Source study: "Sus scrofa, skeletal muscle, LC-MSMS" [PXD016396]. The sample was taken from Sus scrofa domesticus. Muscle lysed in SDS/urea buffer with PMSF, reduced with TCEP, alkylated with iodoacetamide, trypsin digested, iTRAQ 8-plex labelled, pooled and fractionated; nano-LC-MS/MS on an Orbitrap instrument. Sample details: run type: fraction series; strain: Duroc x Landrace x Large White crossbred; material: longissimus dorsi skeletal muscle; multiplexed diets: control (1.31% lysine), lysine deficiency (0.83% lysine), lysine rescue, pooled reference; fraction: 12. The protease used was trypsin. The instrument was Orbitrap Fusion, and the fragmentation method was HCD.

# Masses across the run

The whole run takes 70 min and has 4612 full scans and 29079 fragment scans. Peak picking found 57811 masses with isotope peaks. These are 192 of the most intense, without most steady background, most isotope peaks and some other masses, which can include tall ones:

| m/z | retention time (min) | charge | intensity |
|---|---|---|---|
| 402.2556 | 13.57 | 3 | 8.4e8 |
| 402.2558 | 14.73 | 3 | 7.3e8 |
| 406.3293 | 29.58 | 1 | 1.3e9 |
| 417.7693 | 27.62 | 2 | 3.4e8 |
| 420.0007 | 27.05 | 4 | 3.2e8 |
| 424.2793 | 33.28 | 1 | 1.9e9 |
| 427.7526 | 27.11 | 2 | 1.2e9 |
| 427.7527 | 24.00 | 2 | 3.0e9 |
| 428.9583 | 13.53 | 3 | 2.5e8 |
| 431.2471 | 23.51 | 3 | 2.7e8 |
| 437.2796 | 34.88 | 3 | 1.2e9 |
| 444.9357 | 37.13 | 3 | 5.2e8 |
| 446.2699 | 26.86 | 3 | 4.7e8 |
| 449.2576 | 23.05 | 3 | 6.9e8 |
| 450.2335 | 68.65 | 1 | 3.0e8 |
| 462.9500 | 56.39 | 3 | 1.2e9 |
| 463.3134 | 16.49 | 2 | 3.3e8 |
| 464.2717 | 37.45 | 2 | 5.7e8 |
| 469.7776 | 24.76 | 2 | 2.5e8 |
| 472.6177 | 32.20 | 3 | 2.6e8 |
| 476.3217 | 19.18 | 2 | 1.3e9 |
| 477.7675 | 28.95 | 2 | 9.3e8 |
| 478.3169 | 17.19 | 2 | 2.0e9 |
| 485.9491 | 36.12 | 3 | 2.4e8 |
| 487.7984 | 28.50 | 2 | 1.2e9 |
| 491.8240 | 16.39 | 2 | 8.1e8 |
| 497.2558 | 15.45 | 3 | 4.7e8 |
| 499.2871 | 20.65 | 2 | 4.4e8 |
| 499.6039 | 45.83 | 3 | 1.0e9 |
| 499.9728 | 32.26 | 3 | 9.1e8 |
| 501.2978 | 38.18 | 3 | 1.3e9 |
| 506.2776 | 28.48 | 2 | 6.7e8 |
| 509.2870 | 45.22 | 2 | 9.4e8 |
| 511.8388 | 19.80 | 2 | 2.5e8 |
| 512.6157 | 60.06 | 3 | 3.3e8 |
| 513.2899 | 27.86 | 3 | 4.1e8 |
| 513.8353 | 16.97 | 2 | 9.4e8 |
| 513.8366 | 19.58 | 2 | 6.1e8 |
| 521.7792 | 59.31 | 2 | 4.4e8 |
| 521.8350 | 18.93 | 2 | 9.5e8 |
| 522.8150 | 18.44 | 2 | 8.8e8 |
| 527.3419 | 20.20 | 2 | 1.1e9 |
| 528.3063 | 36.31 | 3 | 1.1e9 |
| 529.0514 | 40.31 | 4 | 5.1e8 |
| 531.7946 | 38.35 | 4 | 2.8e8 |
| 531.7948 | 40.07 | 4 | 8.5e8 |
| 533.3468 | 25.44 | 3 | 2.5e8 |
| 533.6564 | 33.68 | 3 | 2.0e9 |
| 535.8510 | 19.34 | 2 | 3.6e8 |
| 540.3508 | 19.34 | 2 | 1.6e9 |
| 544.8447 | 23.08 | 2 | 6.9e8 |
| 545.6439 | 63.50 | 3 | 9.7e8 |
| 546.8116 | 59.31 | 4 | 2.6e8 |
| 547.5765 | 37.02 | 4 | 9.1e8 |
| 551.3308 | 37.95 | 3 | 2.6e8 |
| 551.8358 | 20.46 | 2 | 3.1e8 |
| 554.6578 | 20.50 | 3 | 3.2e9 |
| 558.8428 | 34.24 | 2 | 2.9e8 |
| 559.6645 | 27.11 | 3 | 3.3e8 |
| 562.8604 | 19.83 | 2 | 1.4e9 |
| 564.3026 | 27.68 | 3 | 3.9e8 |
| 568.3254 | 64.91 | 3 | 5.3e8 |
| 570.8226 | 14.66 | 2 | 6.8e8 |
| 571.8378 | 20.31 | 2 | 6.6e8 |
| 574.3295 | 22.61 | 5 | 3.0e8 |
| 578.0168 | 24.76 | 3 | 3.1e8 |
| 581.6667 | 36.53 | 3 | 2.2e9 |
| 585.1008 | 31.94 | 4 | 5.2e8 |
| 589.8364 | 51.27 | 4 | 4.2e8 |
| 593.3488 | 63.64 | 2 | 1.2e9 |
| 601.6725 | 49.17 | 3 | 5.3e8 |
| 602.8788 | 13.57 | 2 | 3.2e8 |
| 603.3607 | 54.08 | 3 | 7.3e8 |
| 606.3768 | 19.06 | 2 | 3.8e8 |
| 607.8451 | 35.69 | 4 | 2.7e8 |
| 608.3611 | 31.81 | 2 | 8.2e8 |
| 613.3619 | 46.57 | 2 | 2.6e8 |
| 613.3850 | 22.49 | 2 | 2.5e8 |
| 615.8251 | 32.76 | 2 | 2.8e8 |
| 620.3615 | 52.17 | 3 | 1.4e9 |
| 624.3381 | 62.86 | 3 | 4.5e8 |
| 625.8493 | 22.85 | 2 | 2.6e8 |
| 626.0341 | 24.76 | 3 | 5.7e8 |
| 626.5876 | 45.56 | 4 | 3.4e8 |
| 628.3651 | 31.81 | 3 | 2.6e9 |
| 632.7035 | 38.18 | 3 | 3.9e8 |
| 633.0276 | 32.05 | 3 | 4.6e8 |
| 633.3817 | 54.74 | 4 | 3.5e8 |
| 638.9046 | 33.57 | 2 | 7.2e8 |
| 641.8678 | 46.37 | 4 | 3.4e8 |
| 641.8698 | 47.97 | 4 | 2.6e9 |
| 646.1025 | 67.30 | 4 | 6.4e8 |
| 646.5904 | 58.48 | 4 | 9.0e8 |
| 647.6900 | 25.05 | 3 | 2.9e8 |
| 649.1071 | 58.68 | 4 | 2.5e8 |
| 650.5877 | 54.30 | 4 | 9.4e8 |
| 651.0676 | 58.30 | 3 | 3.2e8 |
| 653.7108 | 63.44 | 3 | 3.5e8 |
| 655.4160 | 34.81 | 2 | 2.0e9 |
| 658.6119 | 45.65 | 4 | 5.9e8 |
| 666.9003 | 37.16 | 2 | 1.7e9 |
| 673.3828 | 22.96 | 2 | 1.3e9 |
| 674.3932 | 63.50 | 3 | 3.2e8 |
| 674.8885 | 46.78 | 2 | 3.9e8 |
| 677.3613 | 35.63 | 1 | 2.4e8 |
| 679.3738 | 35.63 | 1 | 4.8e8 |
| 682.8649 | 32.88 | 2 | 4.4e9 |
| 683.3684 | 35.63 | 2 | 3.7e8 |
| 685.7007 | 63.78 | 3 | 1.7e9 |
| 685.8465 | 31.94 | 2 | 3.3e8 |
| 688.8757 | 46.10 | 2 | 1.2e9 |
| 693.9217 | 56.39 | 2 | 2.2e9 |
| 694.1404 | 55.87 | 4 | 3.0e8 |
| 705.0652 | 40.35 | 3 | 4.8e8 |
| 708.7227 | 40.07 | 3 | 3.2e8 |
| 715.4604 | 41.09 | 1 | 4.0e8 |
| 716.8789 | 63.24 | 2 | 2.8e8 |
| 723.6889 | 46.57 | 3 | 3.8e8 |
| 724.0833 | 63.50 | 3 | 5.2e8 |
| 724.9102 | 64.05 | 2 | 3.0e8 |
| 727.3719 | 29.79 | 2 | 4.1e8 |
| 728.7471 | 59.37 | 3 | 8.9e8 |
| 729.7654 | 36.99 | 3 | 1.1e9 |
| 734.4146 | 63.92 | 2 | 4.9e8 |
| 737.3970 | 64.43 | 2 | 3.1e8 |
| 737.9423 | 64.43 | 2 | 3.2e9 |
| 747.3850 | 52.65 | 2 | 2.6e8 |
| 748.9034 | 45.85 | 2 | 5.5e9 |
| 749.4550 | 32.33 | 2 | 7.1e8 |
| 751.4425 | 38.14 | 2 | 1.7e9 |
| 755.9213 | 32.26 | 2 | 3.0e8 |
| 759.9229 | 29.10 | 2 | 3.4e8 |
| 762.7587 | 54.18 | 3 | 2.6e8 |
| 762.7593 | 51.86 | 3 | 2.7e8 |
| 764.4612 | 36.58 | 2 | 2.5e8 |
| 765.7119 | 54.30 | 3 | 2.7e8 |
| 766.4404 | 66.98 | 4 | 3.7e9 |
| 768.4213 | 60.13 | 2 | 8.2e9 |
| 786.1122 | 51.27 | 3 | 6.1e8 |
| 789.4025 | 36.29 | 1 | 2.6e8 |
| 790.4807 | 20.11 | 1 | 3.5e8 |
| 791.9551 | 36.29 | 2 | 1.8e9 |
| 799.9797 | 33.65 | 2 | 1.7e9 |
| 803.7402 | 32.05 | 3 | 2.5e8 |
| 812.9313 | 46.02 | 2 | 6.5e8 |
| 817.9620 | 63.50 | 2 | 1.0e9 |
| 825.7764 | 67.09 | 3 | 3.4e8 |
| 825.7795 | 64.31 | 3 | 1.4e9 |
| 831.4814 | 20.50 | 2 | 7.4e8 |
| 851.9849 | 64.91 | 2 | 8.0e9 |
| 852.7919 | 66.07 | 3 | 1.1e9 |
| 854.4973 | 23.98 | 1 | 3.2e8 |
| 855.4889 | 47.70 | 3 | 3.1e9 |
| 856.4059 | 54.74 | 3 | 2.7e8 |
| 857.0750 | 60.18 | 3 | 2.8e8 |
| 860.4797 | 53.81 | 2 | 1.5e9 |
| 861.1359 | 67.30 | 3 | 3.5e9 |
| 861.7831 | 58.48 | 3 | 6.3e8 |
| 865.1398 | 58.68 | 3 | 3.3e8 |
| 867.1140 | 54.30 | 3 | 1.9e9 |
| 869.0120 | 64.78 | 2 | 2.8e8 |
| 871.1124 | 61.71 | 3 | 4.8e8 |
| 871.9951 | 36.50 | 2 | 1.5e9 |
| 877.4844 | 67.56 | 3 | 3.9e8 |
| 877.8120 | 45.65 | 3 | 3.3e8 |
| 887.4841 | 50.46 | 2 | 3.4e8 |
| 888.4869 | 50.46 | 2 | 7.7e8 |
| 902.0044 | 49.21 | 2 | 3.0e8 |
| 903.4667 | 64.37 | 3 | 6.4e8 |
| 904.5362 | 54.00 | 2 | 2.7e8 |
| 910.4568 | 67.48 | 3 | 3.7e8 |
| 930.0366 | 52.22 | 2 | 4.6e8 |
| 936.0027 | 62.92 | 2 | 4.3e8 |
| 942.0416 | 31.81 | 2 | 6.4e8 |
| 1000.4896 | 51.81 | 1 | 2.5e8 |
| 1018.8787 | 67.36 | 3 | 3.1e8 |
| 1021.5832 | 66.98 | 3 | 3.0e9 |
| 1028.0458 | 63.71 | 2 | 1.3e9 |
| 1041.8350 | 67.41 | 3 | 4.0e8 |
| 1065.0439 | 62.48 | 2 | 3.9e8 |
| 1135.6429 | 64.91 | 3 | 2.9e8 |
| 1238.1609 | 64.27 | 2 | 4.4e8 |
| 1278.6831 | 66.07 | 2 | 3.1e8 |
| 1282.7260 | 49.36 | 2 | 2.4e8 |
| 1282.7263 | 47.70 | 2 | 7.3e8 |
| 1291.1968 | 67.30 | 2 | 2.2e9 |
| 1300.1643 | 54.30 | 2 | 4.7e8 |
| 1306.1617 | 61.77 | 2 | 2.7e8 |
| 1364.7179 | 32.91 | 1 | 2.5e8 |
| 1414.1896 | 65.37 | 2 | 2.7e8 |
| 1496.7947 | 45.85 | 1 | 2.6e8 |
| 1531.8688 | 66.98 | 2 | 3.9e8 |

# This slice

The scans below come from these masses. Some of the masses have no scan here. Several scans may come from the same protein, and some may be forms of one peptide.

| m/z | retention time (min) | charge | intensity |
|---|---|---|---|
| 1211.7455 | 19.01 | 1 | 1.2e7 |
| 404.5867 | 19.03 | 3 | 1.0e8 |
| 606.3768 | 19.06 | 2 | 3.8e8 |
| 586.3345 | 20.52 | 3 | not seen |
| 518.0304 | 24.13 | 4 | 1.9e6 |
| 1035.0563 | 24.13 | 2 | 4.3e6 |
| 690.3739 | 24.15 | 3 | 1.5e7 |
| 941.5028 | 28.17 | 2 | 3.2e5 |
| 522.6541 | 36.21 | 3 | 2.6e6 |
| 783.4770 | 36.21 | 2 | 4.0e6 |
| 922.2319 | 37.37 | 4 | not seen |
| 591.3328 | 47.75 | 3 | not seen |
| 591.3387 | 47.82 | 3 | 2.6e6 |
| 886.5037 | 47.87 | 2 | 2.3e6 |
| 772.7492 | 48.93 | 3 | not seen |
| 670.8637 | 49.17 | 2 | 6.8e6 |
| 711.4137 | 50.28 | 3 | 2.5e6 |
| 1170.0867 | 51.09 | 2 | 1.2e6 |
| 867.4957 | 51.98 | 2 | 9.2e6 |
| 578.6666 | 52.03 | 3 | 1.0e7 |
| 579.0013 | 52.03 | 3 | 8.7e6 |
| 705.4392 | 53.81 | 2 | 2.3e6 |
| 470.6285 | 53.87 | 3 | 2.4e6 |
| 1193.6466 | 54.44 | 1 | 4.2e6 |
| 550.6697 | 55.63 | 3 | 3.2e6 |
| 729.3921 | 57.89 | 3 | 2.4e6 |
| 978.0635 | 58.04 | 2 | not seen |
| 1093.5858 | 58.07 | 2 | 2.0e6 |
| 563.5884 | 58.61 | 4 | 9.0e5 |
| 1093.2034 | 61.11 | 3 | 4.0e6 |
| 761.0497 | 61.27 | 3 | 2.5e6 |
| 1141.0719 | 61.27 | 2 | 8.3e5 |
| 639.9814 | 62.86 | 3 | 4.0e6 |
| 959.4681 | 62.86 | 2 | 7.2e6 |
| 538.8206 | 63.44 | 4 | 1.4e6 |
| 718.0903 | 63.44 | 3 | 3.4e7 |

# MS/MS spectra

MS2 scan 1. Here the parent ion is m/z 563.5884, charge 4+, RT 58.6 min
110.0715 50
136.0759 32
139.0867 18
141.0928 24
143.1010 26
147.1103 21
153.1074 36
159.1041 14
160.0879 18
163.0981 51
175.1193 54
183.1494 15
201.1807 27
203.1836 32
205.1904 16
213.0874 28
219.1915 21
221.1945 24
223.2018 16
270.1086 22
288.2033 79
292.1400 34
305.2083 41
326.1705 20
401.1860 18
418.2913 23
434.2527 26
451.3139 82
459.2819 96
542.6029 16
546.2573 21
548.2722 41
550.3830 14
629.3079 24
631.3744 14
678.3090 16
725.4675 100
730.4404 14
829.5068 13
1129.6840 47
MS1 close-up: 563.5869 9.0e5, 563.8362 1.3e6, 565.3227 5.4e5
Fragment ions:
- H immonium, 110.0715
- y1, 175.1193
- int GPD, 270.1086
- y2, 288.2033
- int PGH, 292.1400
- int PDL, 326.1705
- y6, 725.4675
- y10, 1129.6840
Match: (itraq8)-PGPAGPDLLPGHIPIQVIR
Conf.: 70%
Protein: BAG family molecular chaperone regulator 3 (BAG3, A0A0B8RTW8), if the peptide is right

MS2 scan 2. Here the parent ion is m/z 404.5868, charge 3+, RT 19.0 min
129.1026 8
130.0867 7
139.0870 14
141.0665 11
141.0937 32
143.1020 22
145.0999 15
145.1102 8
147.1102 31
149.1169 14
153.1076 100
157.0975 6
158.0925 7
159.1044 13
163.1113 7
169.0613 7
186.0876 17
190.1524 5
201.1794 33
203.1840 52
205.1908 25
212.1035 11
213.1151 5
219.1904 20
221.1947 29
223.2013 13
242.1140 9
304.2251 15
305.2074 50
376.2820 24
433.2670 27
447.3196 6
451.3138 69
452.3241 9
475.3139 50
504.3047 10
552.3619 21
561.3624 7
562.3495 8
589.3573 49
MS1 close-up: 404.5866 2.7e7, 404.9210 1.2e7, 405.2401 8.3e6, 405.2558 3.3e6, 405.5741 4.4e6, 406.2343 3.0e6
Fragment ions:
- b2, 433.2670
- y1, 451.3138
- y2, 552.3619
- a4, 561.3624
- b4, 589.3573
Match: (itraq8)-GAVGATK(itraq8)
Conf.: 95%
Protein: Phosphorylase b kinase regulatory subunit (PHKA1, F1RPM0)

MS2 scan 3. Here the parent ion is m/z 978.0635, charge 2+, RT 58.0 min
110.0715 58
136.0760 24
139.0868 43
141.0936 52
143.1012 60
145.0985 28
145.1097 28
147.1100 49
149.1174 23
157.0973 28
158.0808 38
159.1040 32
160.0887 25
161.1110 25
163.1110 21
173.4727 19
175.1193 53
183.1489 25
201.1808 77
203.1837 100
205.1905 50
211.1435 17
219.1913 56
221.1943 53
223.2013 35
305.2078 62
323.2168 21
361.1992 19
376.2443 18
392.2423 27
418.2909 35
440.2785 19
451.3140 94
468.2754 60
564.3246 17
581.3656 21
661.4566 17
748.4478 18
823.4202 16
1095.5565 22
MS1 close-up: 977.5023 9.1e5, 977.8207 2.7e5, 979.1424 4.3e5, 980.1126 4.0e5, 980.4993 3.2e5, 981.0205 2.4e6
Fragment ions:
- b1, 392.2423
- y1, 451.3140
- b3, 564.3246
- b5, 748.4478
Match: (itraq8)-SATLASIDAELQK(itraq8)
Conf.: 65%
Lower-ranked matches: (itraq8)-ASTLGGSRK(itraq8)QEGR (prob. 10%)
Protein: Kinesin-like protein (KIF5B, F1RWC5), if the peptide is right

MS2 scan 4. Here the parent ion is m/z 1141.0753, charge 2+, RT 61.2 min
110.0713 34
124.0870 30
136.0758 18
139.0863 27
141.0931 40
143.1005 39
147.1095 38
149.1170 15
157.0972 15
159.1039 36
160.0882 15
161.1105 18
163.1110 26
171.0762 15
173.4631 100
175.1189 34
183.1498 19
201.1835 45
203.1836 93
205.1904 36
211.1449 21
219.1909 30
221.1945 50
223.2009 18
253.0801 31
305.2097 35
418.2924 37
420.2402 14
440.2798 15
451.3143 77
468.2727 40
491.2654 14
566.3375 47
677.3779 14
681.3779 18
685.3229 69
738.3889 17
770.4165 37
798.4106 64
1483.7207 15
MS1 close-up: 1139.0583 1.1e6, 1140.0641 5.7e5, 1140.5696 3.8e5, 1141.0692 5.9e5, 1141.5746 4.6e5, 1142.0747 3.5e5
Fragment ions:
- Y immonium, 136.0758
- whole tag, 305.2097
- a1, 440.2798
- y1, 451.3143
- b1, 468.2727
- y2, 566.3375
- y3, 681.3779
- b3, 685.3229
- y4, 738.3889
- a4, 770.4165
- b4, 798.4106
- y10, 1483.7207
Match: (itraq8)-YC(cam)GIPGEYWLGN(deam)DK(itraq8)
Conf.: 99%
Protein: Fibrinogen beta chain (A0A8D0Z5X4)

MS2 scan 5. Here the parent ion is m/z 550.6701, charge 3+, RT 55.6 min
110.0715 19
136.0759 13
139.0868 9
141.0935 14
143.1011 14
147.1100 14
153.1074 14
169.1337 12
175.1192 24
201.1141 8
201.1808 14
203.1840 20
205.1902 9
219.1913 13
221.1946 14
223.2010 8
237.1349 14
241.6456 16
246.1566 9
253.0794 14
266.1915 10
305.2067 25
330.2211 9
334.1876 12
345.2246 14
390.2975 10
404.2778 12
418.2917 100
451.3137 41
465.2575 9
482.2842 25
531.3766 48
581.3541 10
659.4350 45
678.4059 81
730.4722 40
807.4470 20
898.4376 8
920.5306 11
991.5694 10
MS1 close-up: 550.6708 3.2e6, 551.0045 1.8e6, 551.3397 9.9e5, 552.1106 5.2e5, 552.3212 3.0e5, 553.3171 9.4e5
Fragment ions:
- H immonium, 110.0715
- y1, 175.1192
- int VH, 237.1349
- y4++, 241.6456
- y2, 246.1566
- int PVH, 334.1876
- y3, 345.2246
- a1, 390.2975
- y4-NH3, 465.2575
- y4, 482.2842
- b2, 531.3766
- y5, 581.3541
- b3, 659.4350
- y6, 678.4059
- b4, 730.4722
- y7, 807.4470
- y8, 920.5306
- y9, 991.5694
Match: (itraq8)-LLQALEPVHVAR
Conf.: 99%
Protein: 26S proteasome non-ATPase regulatory subunit 5 (PSMD5, A0A4X1UT36)

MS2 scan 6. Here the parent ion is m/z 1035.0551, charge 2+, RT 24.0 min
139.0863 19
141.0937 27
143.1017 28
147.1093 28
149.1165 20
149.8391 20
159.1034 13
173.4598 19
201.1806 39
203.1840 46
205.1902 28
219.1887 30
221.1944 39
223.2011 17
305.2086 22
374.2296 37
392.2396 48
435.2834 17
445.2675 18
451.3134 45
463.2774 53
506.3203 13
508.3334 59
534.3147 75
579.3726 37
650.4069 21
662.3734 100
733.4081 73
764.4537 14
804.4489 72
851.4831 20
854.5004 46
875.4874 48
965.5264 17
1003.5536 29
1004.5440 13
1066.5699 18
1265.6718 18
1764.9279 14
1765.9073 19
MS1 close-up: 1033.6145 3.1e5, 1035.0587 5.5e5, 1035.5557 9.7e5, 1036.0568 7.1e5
Fragment ions:
- whole tag, 305.2086
- b1, 392.2396
- a2, 435.2834
- b2-H2O, 445.2675
- y1, 451.3134
- b2, 463.2774
- a3, 506.3203
- y2, 508.3334
- b3, 534.3147
- y3, 579.3726
- y4, 650.4069
- b4, 662.3734
- b5, 733.4081
- y5, 764.4537
- b6, 804.4489
- y6, 851.4831
- b7, 875.4874
- y7, 965.5264
- b8, 1003.5536
- y8, 1066.5699
- y10, 1265.6718
Match: (itraq8)-SAAQAAAQTNSNAAGK(itraq8)
Conf.: 99%
Protein: SERPINE1 mRNA binding protein 1 (SERBP1, A0A0B8RT83)

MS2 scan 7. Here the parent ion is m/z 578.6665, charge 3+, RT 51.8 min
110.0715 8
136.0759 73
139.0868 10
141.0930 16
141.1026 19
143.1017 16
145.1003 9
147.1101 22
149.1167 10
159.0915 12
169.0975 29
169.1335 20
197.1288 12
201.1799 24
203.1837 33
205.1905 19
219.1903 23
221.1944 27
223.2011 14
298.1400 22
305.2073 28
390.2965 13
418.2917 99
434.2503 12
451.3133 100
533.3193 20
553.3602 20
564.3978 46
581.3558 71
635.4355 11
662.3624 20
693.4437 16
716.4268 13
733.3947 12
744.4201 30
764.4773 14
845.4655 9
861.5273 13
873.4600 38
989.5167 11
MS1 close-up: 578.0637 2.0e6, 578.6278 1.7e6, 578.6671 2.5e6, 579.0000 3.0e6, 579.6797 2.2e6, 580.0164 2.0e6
Fragment ions:
- Y immonium, 136.0759
- int PA-CO, 141.1026
- int PA, 169.0975
- int EPA, 298.1400
- a1, 390.2965
- b1, 418.2917
- y1, 451.3133
- a2, 553.3602
- y2, 564.3978
- b2, 581.3558
- y3, 693.4437
- a3, 716.4268
- b3, 744.4201
- y4, 764.4773
- a4, 845.4655
- y5, 861.5273
- b4, 873.4600
Match: (itraq8)-LYYEPAELK(itraq8)
Conf.: 99%
Protein: Phosphorylase b kinase regulatory subunit (PHKA1, F1RPM0)

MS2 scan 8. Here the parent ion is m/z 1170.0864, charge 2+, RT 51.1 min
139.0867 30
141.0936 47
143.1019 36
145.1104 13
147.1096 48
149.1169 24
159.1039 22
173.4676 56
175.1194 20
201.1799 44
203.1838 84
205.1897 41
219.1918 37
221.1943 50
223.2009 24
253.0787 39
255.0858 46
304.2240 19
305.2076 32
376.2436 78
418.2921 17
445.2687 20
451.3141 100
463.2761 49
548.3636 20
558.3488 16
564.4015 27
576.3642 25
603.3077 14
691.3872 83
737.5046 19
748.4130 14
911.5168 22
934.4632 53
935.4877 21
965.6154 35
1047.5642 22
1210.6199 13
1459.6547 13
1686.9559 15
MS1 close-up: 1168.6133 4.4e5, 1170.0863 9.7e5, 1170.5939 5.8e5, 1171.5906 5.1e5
Fragment ions: no assignments
Match: unknown

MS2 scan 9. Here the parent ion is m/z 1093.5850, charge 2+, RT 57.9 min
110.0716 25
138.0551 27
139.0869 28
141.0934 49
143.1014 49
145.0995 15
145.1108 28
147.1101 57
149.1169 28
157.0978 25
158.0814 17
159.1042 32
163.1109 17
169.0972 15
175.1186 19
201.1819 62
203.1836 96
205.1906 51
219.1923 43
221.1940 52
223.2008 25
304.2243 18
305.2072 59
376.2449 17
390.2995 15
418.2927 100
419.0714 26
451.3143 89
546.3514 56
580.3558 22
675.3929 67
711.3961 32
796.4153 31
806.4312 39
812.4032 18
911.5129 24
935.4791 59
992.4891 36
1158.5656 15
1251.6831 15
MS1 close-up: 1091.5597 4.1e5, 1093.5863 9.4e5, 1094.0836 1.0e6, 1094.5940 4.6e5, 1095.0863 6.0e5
Fragment ions:
- a1, 390.2995
- b1, 418.2927
- y1, 451.3143
- b2, 546.3514
- y2, 580.3558
- b3, 675.3929
- y3, 711.3961
- b4, 806.4312
- y5, 911.5129
- b5, 935.4791
- b6, 992.4891
- b8-H2O, 1158.5656
- y9, 1251.6831
Match: (itraq8)-LQEMEGPSVSIMEK(itraq8)
Conf.: 99%
Protein: Collagen alpha-1(XIV) chain (A0A480LFD9)

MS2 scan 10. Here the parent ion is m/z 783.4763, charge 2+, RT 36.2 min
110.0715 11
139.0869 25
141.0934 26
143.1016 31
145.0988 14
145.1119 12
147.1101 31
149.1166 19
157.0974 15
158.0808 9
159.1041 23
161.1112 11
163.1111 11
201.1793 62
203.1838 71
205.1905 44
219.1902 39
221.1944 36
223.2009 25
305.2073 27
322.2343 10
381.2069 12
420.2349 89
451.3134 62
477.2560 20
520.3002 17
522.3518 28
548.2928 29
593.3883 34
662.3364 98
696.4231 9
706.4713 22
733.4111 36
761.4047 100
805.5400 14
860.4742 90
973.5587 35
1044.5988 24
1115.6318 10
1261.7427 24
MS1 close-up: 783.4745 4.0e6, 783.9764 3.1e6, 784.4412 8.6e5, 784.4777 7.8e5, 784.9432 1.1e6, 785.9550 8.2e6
Fragment ions:
- b1, 420.2349
- y1, 451.3134
- b2, 477.2560
- a3, 520.3002
- y2, 522.3518
- b3, 548.2928
- y3, 593.3883
- b4, 662.3364
- y4, 706.4713
- a5, 733.4111
- b5, 761.4047
- y5, 805.5400
- b6, 860.4742
- b7, 973.5587
- b8, 1044.5988
- b9, 1115.6318
Match: (itraq8)-DGANVVIAAK(itraq8)
Conf.: 99%
Protein: Hydroxysteroid dehydrogenase-like protein 2 (A0A8D1J0J6)

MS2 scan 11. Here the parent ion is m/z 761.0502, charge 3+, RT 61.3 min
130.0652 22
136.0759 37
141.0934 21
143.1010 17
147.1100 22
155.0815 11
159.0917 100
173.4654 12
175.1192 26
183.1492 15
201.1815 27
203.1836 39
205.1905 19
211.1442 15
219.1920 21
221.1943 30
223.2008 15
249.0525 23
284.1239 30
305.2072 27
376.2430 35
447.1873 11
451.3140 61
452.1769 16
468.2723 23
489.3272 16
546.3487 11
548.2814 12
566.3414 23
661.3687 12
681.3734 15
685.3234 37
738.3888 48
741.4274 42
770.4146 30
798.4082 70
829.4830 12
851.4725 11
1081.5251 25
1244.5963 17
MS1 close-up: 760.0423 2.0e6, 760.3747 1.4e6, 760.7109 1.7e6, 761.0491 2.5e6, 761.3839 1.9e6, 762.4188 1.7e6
Same neutral mass as scan 4, in a different charge state and at about the same time. Shared peaks include that scan's b1, b3, b4, y1, y2, y3 and y4.
Fragment ions:
- Y immonium, 136.0759
- int PG, 155.0815
- W immonium, 159.0917
- int IP-CO, 183.1492
- int IP, 211.1442
- int PGE, 284.1239
- int PGEY, 447.1873
- y1, 451.3140
- b1, 468.2723
- y2, 566.3414
- y3, 681.3734
- b3, 685.3234
- y4, 738.3888
- a4, 770.4146
- b4, 798.4082
- y5, 851.4725
- b7, 1081.5251
- b8, 1244.5963
Match: (itraq8)-YC(cam)GIPGEYWLGN(deam)DK(itraq8)
Conf.: 98%
Protein: Fibrinogen beta chain (A0A8D0Z5X4)

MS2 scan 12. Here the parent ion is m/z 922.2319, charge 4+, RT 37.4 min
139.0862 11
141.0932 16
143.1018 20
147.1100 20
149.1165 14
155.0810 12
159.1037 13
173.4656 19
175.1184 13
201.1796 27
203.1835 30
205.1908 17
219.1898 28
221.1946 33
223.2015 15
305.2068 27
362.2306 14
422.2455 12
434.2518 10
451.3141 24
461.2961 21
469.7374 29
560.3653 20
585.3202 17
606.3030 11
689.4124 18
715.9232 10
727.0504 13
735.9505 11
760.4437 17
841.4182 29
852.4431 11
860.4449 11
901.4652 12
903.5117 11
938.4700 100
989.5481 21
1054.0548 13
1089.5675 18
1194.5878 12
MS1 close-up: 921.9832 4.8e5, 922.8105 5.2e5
Fragment ions:
- int GP, 155.0810
- y1, 175.1184
- b1, 362.2306
- b2, 461.2961
- y9++, 469.7374
- b3, 560.3653
- b4, 689.4124
- b5, 760.4437
- y8, 841.4182
- y9, 938.4700
- b7, 989.5481
- b14++, 1054.0548
- b15++, 1089.5675
- y12, 1194.5878
Match: (itraq8)-GVVEATQPDK(itraq8)QC(cam)GQAVAAAGAQPPASQGPER isolated at M+2
Conf.: 90%
Protein: BAG family molecular chaperone regulator 3 (BAG3, A0A0B8RTW8)

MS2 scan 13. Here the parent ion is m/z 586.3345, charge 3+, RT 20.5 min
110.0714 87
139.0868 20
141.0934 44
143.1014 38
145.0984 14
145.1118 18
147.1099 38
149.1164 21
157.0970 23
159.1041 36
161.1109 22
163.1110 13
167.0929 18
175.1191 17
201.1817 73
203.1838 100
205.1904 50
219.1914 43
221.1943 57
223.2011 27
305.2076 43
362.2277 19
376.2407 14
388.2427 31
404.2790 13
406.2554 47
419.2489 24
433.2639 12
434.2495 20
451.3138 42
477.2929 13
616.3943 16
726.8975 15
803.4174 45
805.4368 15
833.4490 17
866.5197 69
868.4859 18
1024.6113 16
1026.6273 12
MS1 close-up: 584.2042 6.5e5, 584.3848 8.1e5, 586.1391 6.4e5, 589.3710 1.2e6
Fragment ions:
- y1, 175.1191
- a1, 406.2554
- b1, 434.2495
- b3++, 477.2929
- y7, 803.4174
Match: (itraq8)-ESK(itraq8)PAQGQFR isolated at M+1
Conf.: 35%
Protein: Collagen alpha-1(XIV) chain (A0A480LFD9), if the peptide is right

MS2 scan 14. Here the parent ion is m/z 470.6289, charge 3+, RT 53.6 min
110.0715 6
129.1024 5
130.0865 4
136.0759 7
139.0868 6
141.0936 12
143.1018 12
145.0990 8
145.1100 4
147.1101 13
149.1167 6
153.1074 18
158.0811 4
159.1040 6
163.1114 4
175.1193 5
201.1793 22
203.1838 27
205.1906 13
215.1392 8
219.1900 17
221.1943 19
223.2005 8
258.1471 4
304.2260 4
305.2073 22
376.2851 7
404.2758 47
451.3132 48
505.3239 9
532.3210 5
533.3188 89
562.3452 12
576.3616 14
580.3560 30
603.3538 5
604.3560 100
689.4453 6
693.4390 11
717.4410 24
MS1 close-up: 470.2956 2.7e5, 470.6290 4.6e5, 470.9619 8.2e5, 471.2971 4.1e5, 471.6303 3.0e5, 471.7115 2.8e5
Fragment ions:
- whole tag, 305.2073
- a1, 376.2851
- b1, 404.2758
- y1, 451.3132
- a2, 505.3239
- b2, 533.3188
- y2-H2O, 562.3452
- a3, 576.3616
- y2, 580.3560
- b3, 604.3560
- a4, 689.4453
- y3, 693.4390
- b4, 717.4410
Match: (itraq8)-VEAILEK(itraq8)
Conf.: 99%
Protein: BAG family molecular chaperone regulator 3 (BAG3, A0A0B8RTW8)

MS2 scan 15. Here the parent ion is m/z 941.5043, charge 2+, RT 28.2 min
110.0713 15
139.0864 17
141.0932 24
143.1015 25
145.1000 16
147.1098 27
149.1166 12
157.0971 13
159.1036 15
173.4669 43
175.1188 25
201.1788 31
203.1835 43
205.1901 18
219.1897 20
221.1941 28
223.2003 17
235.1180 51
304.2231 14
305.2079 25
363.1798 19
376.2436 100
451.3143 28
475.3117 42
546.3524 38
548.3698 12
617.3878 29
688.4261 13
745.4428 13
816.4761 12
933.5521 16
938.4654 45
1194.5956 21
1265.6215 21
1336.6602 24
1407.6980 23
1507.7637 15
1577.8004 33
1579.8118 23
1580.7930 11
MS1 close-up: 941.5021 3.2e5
Fragment ions:
- y1, 175.1188
- b1, 376.2436
- b2, 475.3117
- b3, 546.3524
- b4, 617.3878
- b5, 688.4261
- b6, 745.4428
- b7, 816.4761
- y9, 938.4654
- y12, 1194.5956
- y13, 1265.6215
- y14, 1336.6602
- y15, 1407.6980
Match: (itraq8)-AVAAAGAQPPASQGPER
Conf.: 99%
Protein: BAG family molecular chaperone regulator 3 (BAG3, A0A0B8RTW8)

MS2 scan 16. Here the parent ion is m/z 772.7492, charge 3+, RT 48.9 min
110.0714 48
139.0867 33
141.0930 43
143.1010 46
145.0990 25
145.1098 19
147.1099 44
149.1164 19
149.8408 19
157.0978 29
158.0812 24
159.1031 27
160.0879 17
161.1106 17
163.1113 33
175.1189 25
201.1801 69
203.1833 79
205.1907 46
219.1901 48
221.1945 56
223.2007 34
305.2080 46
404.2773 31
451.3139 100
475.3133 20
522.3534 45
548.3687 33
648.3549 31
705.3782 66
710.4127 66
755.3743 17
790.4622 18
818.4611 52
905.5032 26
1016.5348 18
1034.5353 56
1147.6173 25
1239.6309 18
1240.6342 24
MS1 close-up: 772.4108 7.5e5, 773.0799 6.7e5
Fragment ions:
- whole tag, 305.2080
- y1, 451.3139
- y2, 522.3534
- b3, 648.3549
- b4, 705.3782
- y4, 710.4127
- a5, 790.4622
- b5, 818.4611
- b7, 1034.5353
- b8, 1147.6173
Match: (itraq8)-TNQGISELNASSVGMAK(itraq8) isolated at M+1
Conf.: 65%
Lower-ranked matches: (itraq8)-TNQGISELN(deam)ASSVGMAK(itraq8) (prob. 30%)
Protein: Phosphorylase b kinase regulatory subunit (PHKA1, F1RPM0)

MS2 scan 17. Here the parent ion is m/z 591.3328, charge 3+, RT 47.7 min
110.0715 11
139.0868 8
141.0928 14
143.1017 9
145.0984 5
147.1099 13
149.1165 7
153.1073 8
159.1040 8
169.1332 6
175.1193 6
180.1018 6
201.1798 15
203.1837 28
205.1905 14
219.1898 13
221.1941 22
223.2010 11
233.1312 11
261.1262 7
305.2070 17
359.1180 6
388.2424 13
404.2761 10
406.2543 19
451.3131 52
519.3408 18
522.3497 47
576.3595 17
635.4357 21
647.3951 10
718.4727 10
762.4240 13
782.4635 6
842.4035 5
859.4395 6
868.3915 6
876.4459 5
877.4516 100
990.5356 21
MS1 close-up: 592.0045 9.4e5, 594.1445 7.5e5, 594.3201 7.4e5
Fragment ions:
- int IM(ox)-CO, 233.1312
- int IM(ox), 261.1262
- whole tag, 305.2070
- int GADD, 359.1180
- b1, 406.2543
- y1, 451.3131
- b2, 519.3408
- y2, 522.3497
- b3, 576.3595
- y3, 635.4357
- b4, 647.3951
- y4-CH4SO, 718.4727
- b5, 762.4240
- y4, 782.4635
- b6-H2O, 859.4395
- b6, 877.4516
- b7, 990.5356
Match: (itraq8)-TLGADDIM(ox)LAK(itraq8)
Conf.: 90%
Protein: Phosphorylase b kinase regulatory subunit (PHKA1, F1RPM0)

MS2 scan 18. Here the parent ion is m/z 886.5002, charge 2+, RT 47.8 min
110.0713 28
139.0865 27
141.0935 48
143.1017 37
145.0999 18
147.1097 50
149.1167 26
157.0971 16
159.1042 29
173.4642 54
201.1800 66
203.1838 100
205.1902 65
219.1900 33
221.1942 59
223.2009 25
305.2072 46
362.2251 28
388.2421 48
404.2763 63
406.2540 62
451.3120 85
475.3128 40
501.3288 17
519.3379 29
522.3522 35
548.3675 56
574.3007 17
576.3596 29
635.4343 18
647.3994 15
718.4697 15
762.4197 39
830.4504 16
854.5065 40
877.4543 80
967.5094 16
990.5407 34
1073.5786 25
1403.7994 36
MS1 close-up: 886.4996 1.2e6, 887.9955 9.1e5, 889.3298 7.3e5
The same neutral mass as scan 17, at another charge and at about the same time. Shared peaks include scan 17's b3, b4, b5, b6, b7, y1, y2 and y3.
Fragment ions:
- whole tag, 305.2072
- b1, 406.2540
- y1, 451.3120
- b2-H2O, 501.3288
- b2, 519.3379
- y2, 522.3522
- a3, 548.3675
- b3, 576.3596
- y3, 635.4343
- b4, 647.3994
- y4-CH4SO, 718.4697
- b5, 762.4197
- prec-CH4SO++, 854.5065
- b6, 877.4543
- b7, 990.5407
Match: (itraq8)-TLGADDIM(ox)LAK(itraq8)
Conf.: 99%
Protein: Phosphorylase b kinase regulatory subunit (PHKA1, F1RPM0)

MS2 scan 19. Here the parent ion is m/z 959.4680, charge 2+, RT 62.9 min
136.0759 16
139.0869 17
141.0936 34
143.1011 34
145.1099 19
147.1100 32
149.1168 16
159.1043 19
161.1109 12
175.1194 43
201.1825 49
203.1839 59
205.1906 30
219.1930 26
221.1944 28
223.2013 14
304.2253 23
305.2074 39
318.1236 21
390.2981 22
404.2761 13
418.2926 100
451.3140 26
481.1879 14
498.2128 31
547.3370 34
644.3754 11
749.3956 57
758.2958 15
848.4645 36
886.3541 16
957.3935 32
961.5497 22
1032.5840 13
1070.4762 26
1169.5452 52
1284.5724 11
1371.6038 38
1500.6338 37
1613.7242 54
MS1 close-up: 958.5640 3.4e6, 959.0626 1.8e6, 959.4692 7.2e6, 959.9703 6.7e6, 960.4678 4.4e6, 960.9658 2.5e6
Fragment ions:
- Y immonium, 136.0759
- y1, 175.1194
- y2-NH3, 318.1236
- a1, 390.2981
- b1, 418.2926
- y3-NH3, 481.1879
- y3, 498.2128
- b2, 547.3370
- b4, 749.3956
- y5, 758.2958
- b5, 848.4645
- y6, 886.3541
- y7, 957.3935
- b6, 961.5497
- b7, 1032.5840
- y8, 1070.4762
- y9, 1169.5452
- y10, 1284.5724
- y11, 1371.6038
- y12, 1500.6338
Match: (itraq8)-LESDVLAQMEYC(cam)R
Conf.: 99%
Protein: Fibrinogen beta chain (A0A8D0Z5X4)

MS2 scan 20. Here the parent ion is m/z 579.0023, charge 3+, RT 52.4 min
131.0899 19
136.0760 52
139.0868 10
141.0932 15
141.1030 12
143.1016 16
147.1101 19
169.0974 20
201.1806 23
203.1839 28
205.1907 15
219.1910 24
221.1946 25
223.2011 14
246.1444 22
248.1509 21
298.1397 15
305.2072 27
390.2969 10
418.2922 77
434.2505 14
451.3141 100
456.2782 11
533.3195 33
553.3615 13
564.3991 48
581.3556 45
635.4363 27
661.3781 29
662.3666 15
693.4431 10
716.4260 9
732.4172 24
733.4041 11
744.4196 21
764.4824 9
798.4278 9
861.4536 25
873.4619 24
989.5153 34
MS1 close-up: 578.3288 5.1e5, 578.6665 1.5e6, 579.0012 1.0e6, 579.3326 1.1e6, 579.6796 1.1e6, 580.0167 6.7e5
Fragment ions:
- Y immonium, 136.0760
- int PA-CO, 141.1030
- int PA, 169.0974
- int EPA, 298.1397
- a1, 390.2969
- b1, 418.2922
- y1, 451.3141
- a2, 553.3615
- y2, 564.3991
- b2, 581.3556
- y3, 693.4431
- a3, 716.4260
- b3, 744.4196
- y4, 764.4824
- b4, 873.4619
Match: (itraq8)-LYYEPAELK(itraq8) isolated at M+1
Conf.: 99%
Protein: Phosphorylase b kinase regulatory subunit (PHKA1, F1RPM0)

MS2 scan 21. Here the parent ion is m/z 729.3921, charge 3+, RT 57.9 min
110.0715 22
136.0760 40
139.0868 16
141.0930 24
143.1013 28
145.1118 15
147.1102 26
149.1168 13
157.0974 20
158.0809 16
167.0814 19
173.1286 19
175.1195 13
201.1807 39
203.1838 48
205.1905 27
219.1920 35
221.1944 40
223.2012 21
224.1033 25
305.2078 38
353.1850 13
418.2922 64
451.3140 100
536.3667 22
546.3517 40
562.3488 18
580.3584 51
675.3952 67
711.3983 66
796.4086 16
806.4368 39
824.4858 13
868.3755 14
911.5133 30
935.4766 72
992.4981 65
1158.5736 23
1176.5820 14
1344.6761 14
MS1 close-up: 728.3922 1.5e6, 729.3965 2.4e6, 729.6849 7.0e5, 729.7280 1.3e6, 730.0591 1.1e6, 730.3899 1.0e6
The same neutral mass as scan 9, at another charge and at about the same time. Recurring here: scan 9's b3, b4, b5, b6, y1, y2, y3 and y5.
Fragment ions:
- b1, 418.2922
- y1, 451.3140
- b2, 546.3517
- y2-H2O, 562.3488
- y2, 580.3584
- b3, 675.3952
- y3, 711.3983
- b4, 806.4368
- y4, 824.4858
- y5, 911.5133
- b5, 935.4766
- b6, 992.4981
- b8-H2O, 1158.5736
- b8, 1176.5820
- b10-H2O, 1344.6761
Match: (itraq8)-LQEMEGPSVSIMEK(itraq8)
Conf.: 99%
Protein: Collagen alpha-1(XIV) chain (A0A480LFD9)

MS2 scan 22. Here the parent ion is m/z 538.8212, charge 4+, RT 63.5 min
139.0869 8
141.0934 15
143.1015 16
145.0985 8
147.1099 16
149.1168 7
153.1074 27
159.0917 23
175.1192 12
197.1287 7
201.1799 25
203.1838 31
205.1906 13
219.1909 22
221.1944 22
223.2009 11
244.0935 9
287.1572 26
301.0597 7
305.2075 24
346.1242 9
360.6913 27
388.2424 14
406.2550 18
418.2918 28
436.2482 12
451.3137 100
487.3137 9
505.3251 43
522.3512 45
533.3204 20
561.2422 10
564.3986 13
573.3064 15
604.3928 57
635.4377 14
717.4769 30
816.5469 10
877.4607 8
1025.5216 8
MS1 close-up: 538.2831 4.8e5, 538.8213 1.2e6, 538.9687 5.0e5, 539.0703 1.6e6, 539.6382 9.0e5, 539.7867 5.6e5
Fragment ions:
- int TED, 346.1242
- b1, 406.2550
- y1, 451.3137
- b2-H2O, 487.3137
- b2, 505.3251
- y2, 522.3512
- b3, 604.3928
- y3, 635.4377
- b4, 717.4769
- b5, 816.5469
Match: (itraq8)-TVVLVDQTEDILAK(itraq8)
Conf.: 99%
Protein: Hydroxyacyl-coenzyme A dehydrogenase, mitochondrial (HADH, P00348)

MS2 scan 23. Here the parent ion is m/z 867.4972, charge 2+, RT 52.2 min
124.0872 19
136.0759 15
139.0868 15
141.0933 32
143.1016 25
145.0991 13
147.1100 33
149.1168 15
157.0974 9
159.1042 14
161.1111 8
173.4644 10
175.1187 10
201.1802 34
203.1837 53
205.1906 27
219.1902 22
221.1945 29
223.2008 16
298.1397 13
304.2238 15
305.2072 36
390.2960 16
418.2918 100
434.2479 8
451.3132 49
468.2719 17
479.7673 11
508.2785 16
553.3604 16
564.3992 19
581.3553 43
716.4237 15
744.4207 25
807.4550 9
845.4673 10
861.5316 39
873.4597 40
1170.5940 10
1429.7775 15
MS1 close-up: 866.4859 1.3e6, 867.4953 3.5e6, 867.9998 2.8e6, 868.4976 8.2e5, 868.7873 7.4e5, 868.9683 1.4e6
The same neutral mass as scan 7, in a different charge state and at about the same time. The peaks in common include that scan's b1, b2, b3, b4, y1, y2 and y5.
Fragment ions:
- Y immonium, 136.0759
- int EPA, 298.1397
- a1, 390.2960
- b1, 418.2918
- y1, 451.3132
- a2, 553.3604
- y2, 564.3992
- b2, 581.3553
- a3, 716.4237
- b3, 744.4207
- a4, 845.4673
- y5, 861.5316
- b4, 873.4597
- b7, 1170.5940
Match: (itraq8)-LYYEPAELK(itraq8)
Conf.: 99%
Protein: Phosphorylase b kinase regulatory subunit (PHKA1, F1RPM0)

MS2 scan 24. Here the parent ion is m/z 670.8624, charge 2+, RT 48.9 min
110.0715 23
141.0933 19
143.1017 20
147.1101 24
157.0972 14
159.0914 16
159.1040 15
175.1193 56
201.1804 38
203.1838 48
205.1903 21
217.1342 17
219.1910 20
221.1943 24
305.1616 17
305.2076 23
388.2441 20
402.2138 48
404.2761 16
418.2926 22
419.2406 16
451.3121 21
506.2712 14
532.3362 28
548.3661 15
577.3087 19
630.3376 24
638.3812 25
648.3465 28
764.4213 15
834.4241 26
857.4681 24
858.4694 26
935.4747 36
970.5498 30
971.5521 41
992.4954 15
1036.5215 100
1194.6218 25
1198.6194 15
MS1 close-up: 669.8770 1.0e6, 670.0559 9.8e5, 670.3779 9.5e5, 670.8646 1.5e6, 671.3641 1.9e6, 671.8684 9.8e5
Fragment ions:
- W immonium, 159.0914
- y1, 175.1193
- y2-NH3, 305.1616
- y3-NH3, 402.2138
- y3, 419.2406
- y4, 506.2712
- y5, 577.3087
- y6-H2O, 630.3376
- y6, 648.3465
- b4, 764.4213
- y7, 834.4241
- y8, 935.4747
Match: (itraq8)-TTWAASPFR
Conf.: 99%
Protein: BAG family molecular chaperone regulator 3 (BAG3, A0A0B8RTW8)

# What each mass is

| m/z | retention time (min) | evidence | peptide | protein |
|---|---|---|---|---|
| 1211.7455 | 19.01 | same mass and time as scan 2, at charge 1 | (itraq8)-GAVGATK(itraq8) | PHKA1 |
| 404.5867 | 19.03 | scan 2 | (itraq8)-GAVGATK(itraq8) | PHKA1 |
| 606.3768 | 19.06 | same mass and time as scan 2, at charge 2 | (itraq8)-GAVGATK(itraq8) | PHKA1 |
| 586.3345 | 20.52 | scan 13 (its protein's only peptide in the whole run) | (itraq8)-ESK(itraq8)PAQGQFR isolated at M+1 (only a guess) | Collagen alpha-1(XIV) chain (A0A480LFD9), if the peptide is right (rests on one peptide) |
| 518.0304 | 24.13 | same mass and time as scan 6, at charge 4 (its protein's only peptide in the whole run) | (itraq8)-SAAQAAAQTNSNAAGK(itraq8) | SERBP1 (rests on one peptide) |
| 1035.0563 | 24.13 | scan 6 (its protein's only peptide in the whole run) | (itraq8)-SAAQAAAQTNSNAAGK(itraq8) | SERBP1 (rests on one peptide) |
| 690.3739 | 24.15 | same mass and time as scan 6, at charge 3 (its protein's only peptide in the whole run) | (itraq8)-SAAQAAAQTNSNAAGK(itraq8) | SERBP1 (rests on one peptide) |
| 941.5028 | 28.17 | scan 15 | (itraq8)-AVAAAGAQPPASQGPER | BAG3 |
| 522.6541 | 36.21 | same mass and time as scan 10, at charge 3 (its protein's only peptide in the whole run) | (itraq8)-DGANVVIAAK(itraq8) | Hydroxysteroid dehydrogenase-like protein 2 (A0A8D1J0J6) (rests on one peptide) |
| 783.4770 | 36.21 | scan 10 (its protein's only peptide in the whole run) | (itraq8)-DGANVVIAAK(itraq8) | Hydroxysteroid dehydrogenase-like protein 2 (A0A8D1J0J6) (rests on one peptide) |
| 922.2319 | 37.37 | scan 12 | (itraq8)-GVVEATQPDK(itraq8)QC(cam)GQAVAAAGAQPPASQGPER isolated at M+2 | BAG3 |
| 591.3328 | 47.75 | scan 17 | (itraq8)-TLGADDIM(ox)LAK(itraq8) | PHKA1 |
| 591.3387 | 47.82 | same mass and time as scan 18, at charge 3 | (itraq8)-TLGADDIM(ox)LAK(itraq8) | PHKA1 |
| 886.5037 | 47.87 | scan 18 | (itraq8)-TLGADDIM(ox)LAK(itraq8) | PHKA1 |
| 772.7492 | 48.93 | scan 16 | (itraq8)-TNQGISELNASSVGMAK(itraq8) isolated at M+1 (uncertain) | PHKA1 |
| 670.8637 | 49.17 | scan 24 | (itraq8)-TTWAASPFR | BAG3 |
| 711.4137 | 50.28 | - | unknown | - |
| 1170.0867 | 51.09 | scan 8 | unknown | - |
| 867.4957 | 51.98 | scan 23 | (itraq8)-LYYEPAELK(itraq8) | PHKA1 |
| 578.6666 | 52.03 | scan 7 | (itraq8)-LYYEPAELK(itraq8) | PHKA1 |
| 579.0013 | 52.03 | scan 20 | (itraq8)-LYYEPAELK(itraq8) isolated at M+1 | PHKA1 |
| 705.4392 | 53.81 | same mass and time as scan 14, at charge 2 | (itraq8)-VEAILEK(itraq8) | BAG3 |
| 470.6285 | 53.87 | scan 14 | (itraq8)-VEAILEK(itraq8) | BAG3 |
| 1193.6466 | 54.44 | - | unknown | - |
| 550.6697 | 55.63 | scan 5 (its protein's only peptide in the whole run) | (itraq8)-LLQALEPVHVAR | PSMD5 (rests on one peptide) |
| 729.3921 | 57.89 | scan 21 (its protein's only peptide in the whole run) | (itraq8)-LQEMEGPSVSIMEK(itraq8) | Collagen alpha-1(XIV) chain (A0A480LFD9) (rests on one peptide) |
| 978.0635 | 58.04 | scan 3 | (itraq8)-SATLASIDAELQK(itraq8) (uncertain) | KIF5B, if the peptide is right |
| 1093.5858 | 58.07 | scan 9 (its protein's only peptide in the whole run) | (itraq8)-LQEMEGPSVSIMEK(itraq8) | Collagen alpha-1(XIV) chain (A0A480LFD9) (rests on one peptide) |
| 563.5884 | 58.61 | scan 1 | (itraq8)-PGPAGPDLLPGHIPIQVIR (uncertain) | BAG3, if the peptide is right |
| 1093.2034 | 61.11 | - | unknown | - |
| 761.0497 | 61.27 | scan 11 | (itraq8)-YC(cam)GIPGEYWLGN(deam)DK(itraq8) | Fibrinogen beta chain (A0A8D0Z5X4) |
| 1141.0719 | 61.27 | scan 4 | (itraq8)-YC(cam)GIPGEYWLGN(deam)DK(itraq8) | Fibrinogen beta chain (A0A8D0Z5X4) |
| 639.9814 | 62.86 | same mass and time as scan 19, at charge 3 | (itraq8)-LESDVLAQMEYC(cam)R | Fibrinogen beta chain (A0A8D0Z5X4) |
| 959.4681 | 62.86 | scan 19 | (itraq8)-LESDVLAQMEYC(cam)R | Fibrinogen beta chain (A0A8D0Z5X4) |
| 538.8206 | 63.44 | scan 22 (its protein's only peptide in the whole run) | (itraq8)-TVVLVDQTEDILAK(itraq8) | HADH (rests on one peptide) |
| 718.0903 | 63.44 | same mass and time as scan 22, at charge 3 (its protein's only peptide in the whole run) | (itraq8)-TVVLVDQTEDILAK(itraq8) | HADH (rests on one peptide) |

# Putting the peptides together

- Scans 2, 7, 16, 17, 18, 20 and 23: 4 peptides of Phosphorylase b kinase regulatory subunit (PHKA1, F1RPM0). These scans cover residues 190-206, 311-319, 990-996 and 1172-1182 of its 1227 residues.
- Scans 4, 11 and 19: 2 peptides of Fibrinogen beta chain (A0A8D0Z5X4). These scans cover residues 216-228 and 319-332 of its 534 residues.
- Scans 12, 14, 15 and 24: 4 peptides of BAG family molecular chaperone regulator 3 (BAG3, A0A0B8RTW8). These scans cover residues 142-172, 262-270 and 427-433 of its 574 residues. Scan 1 may belong here too.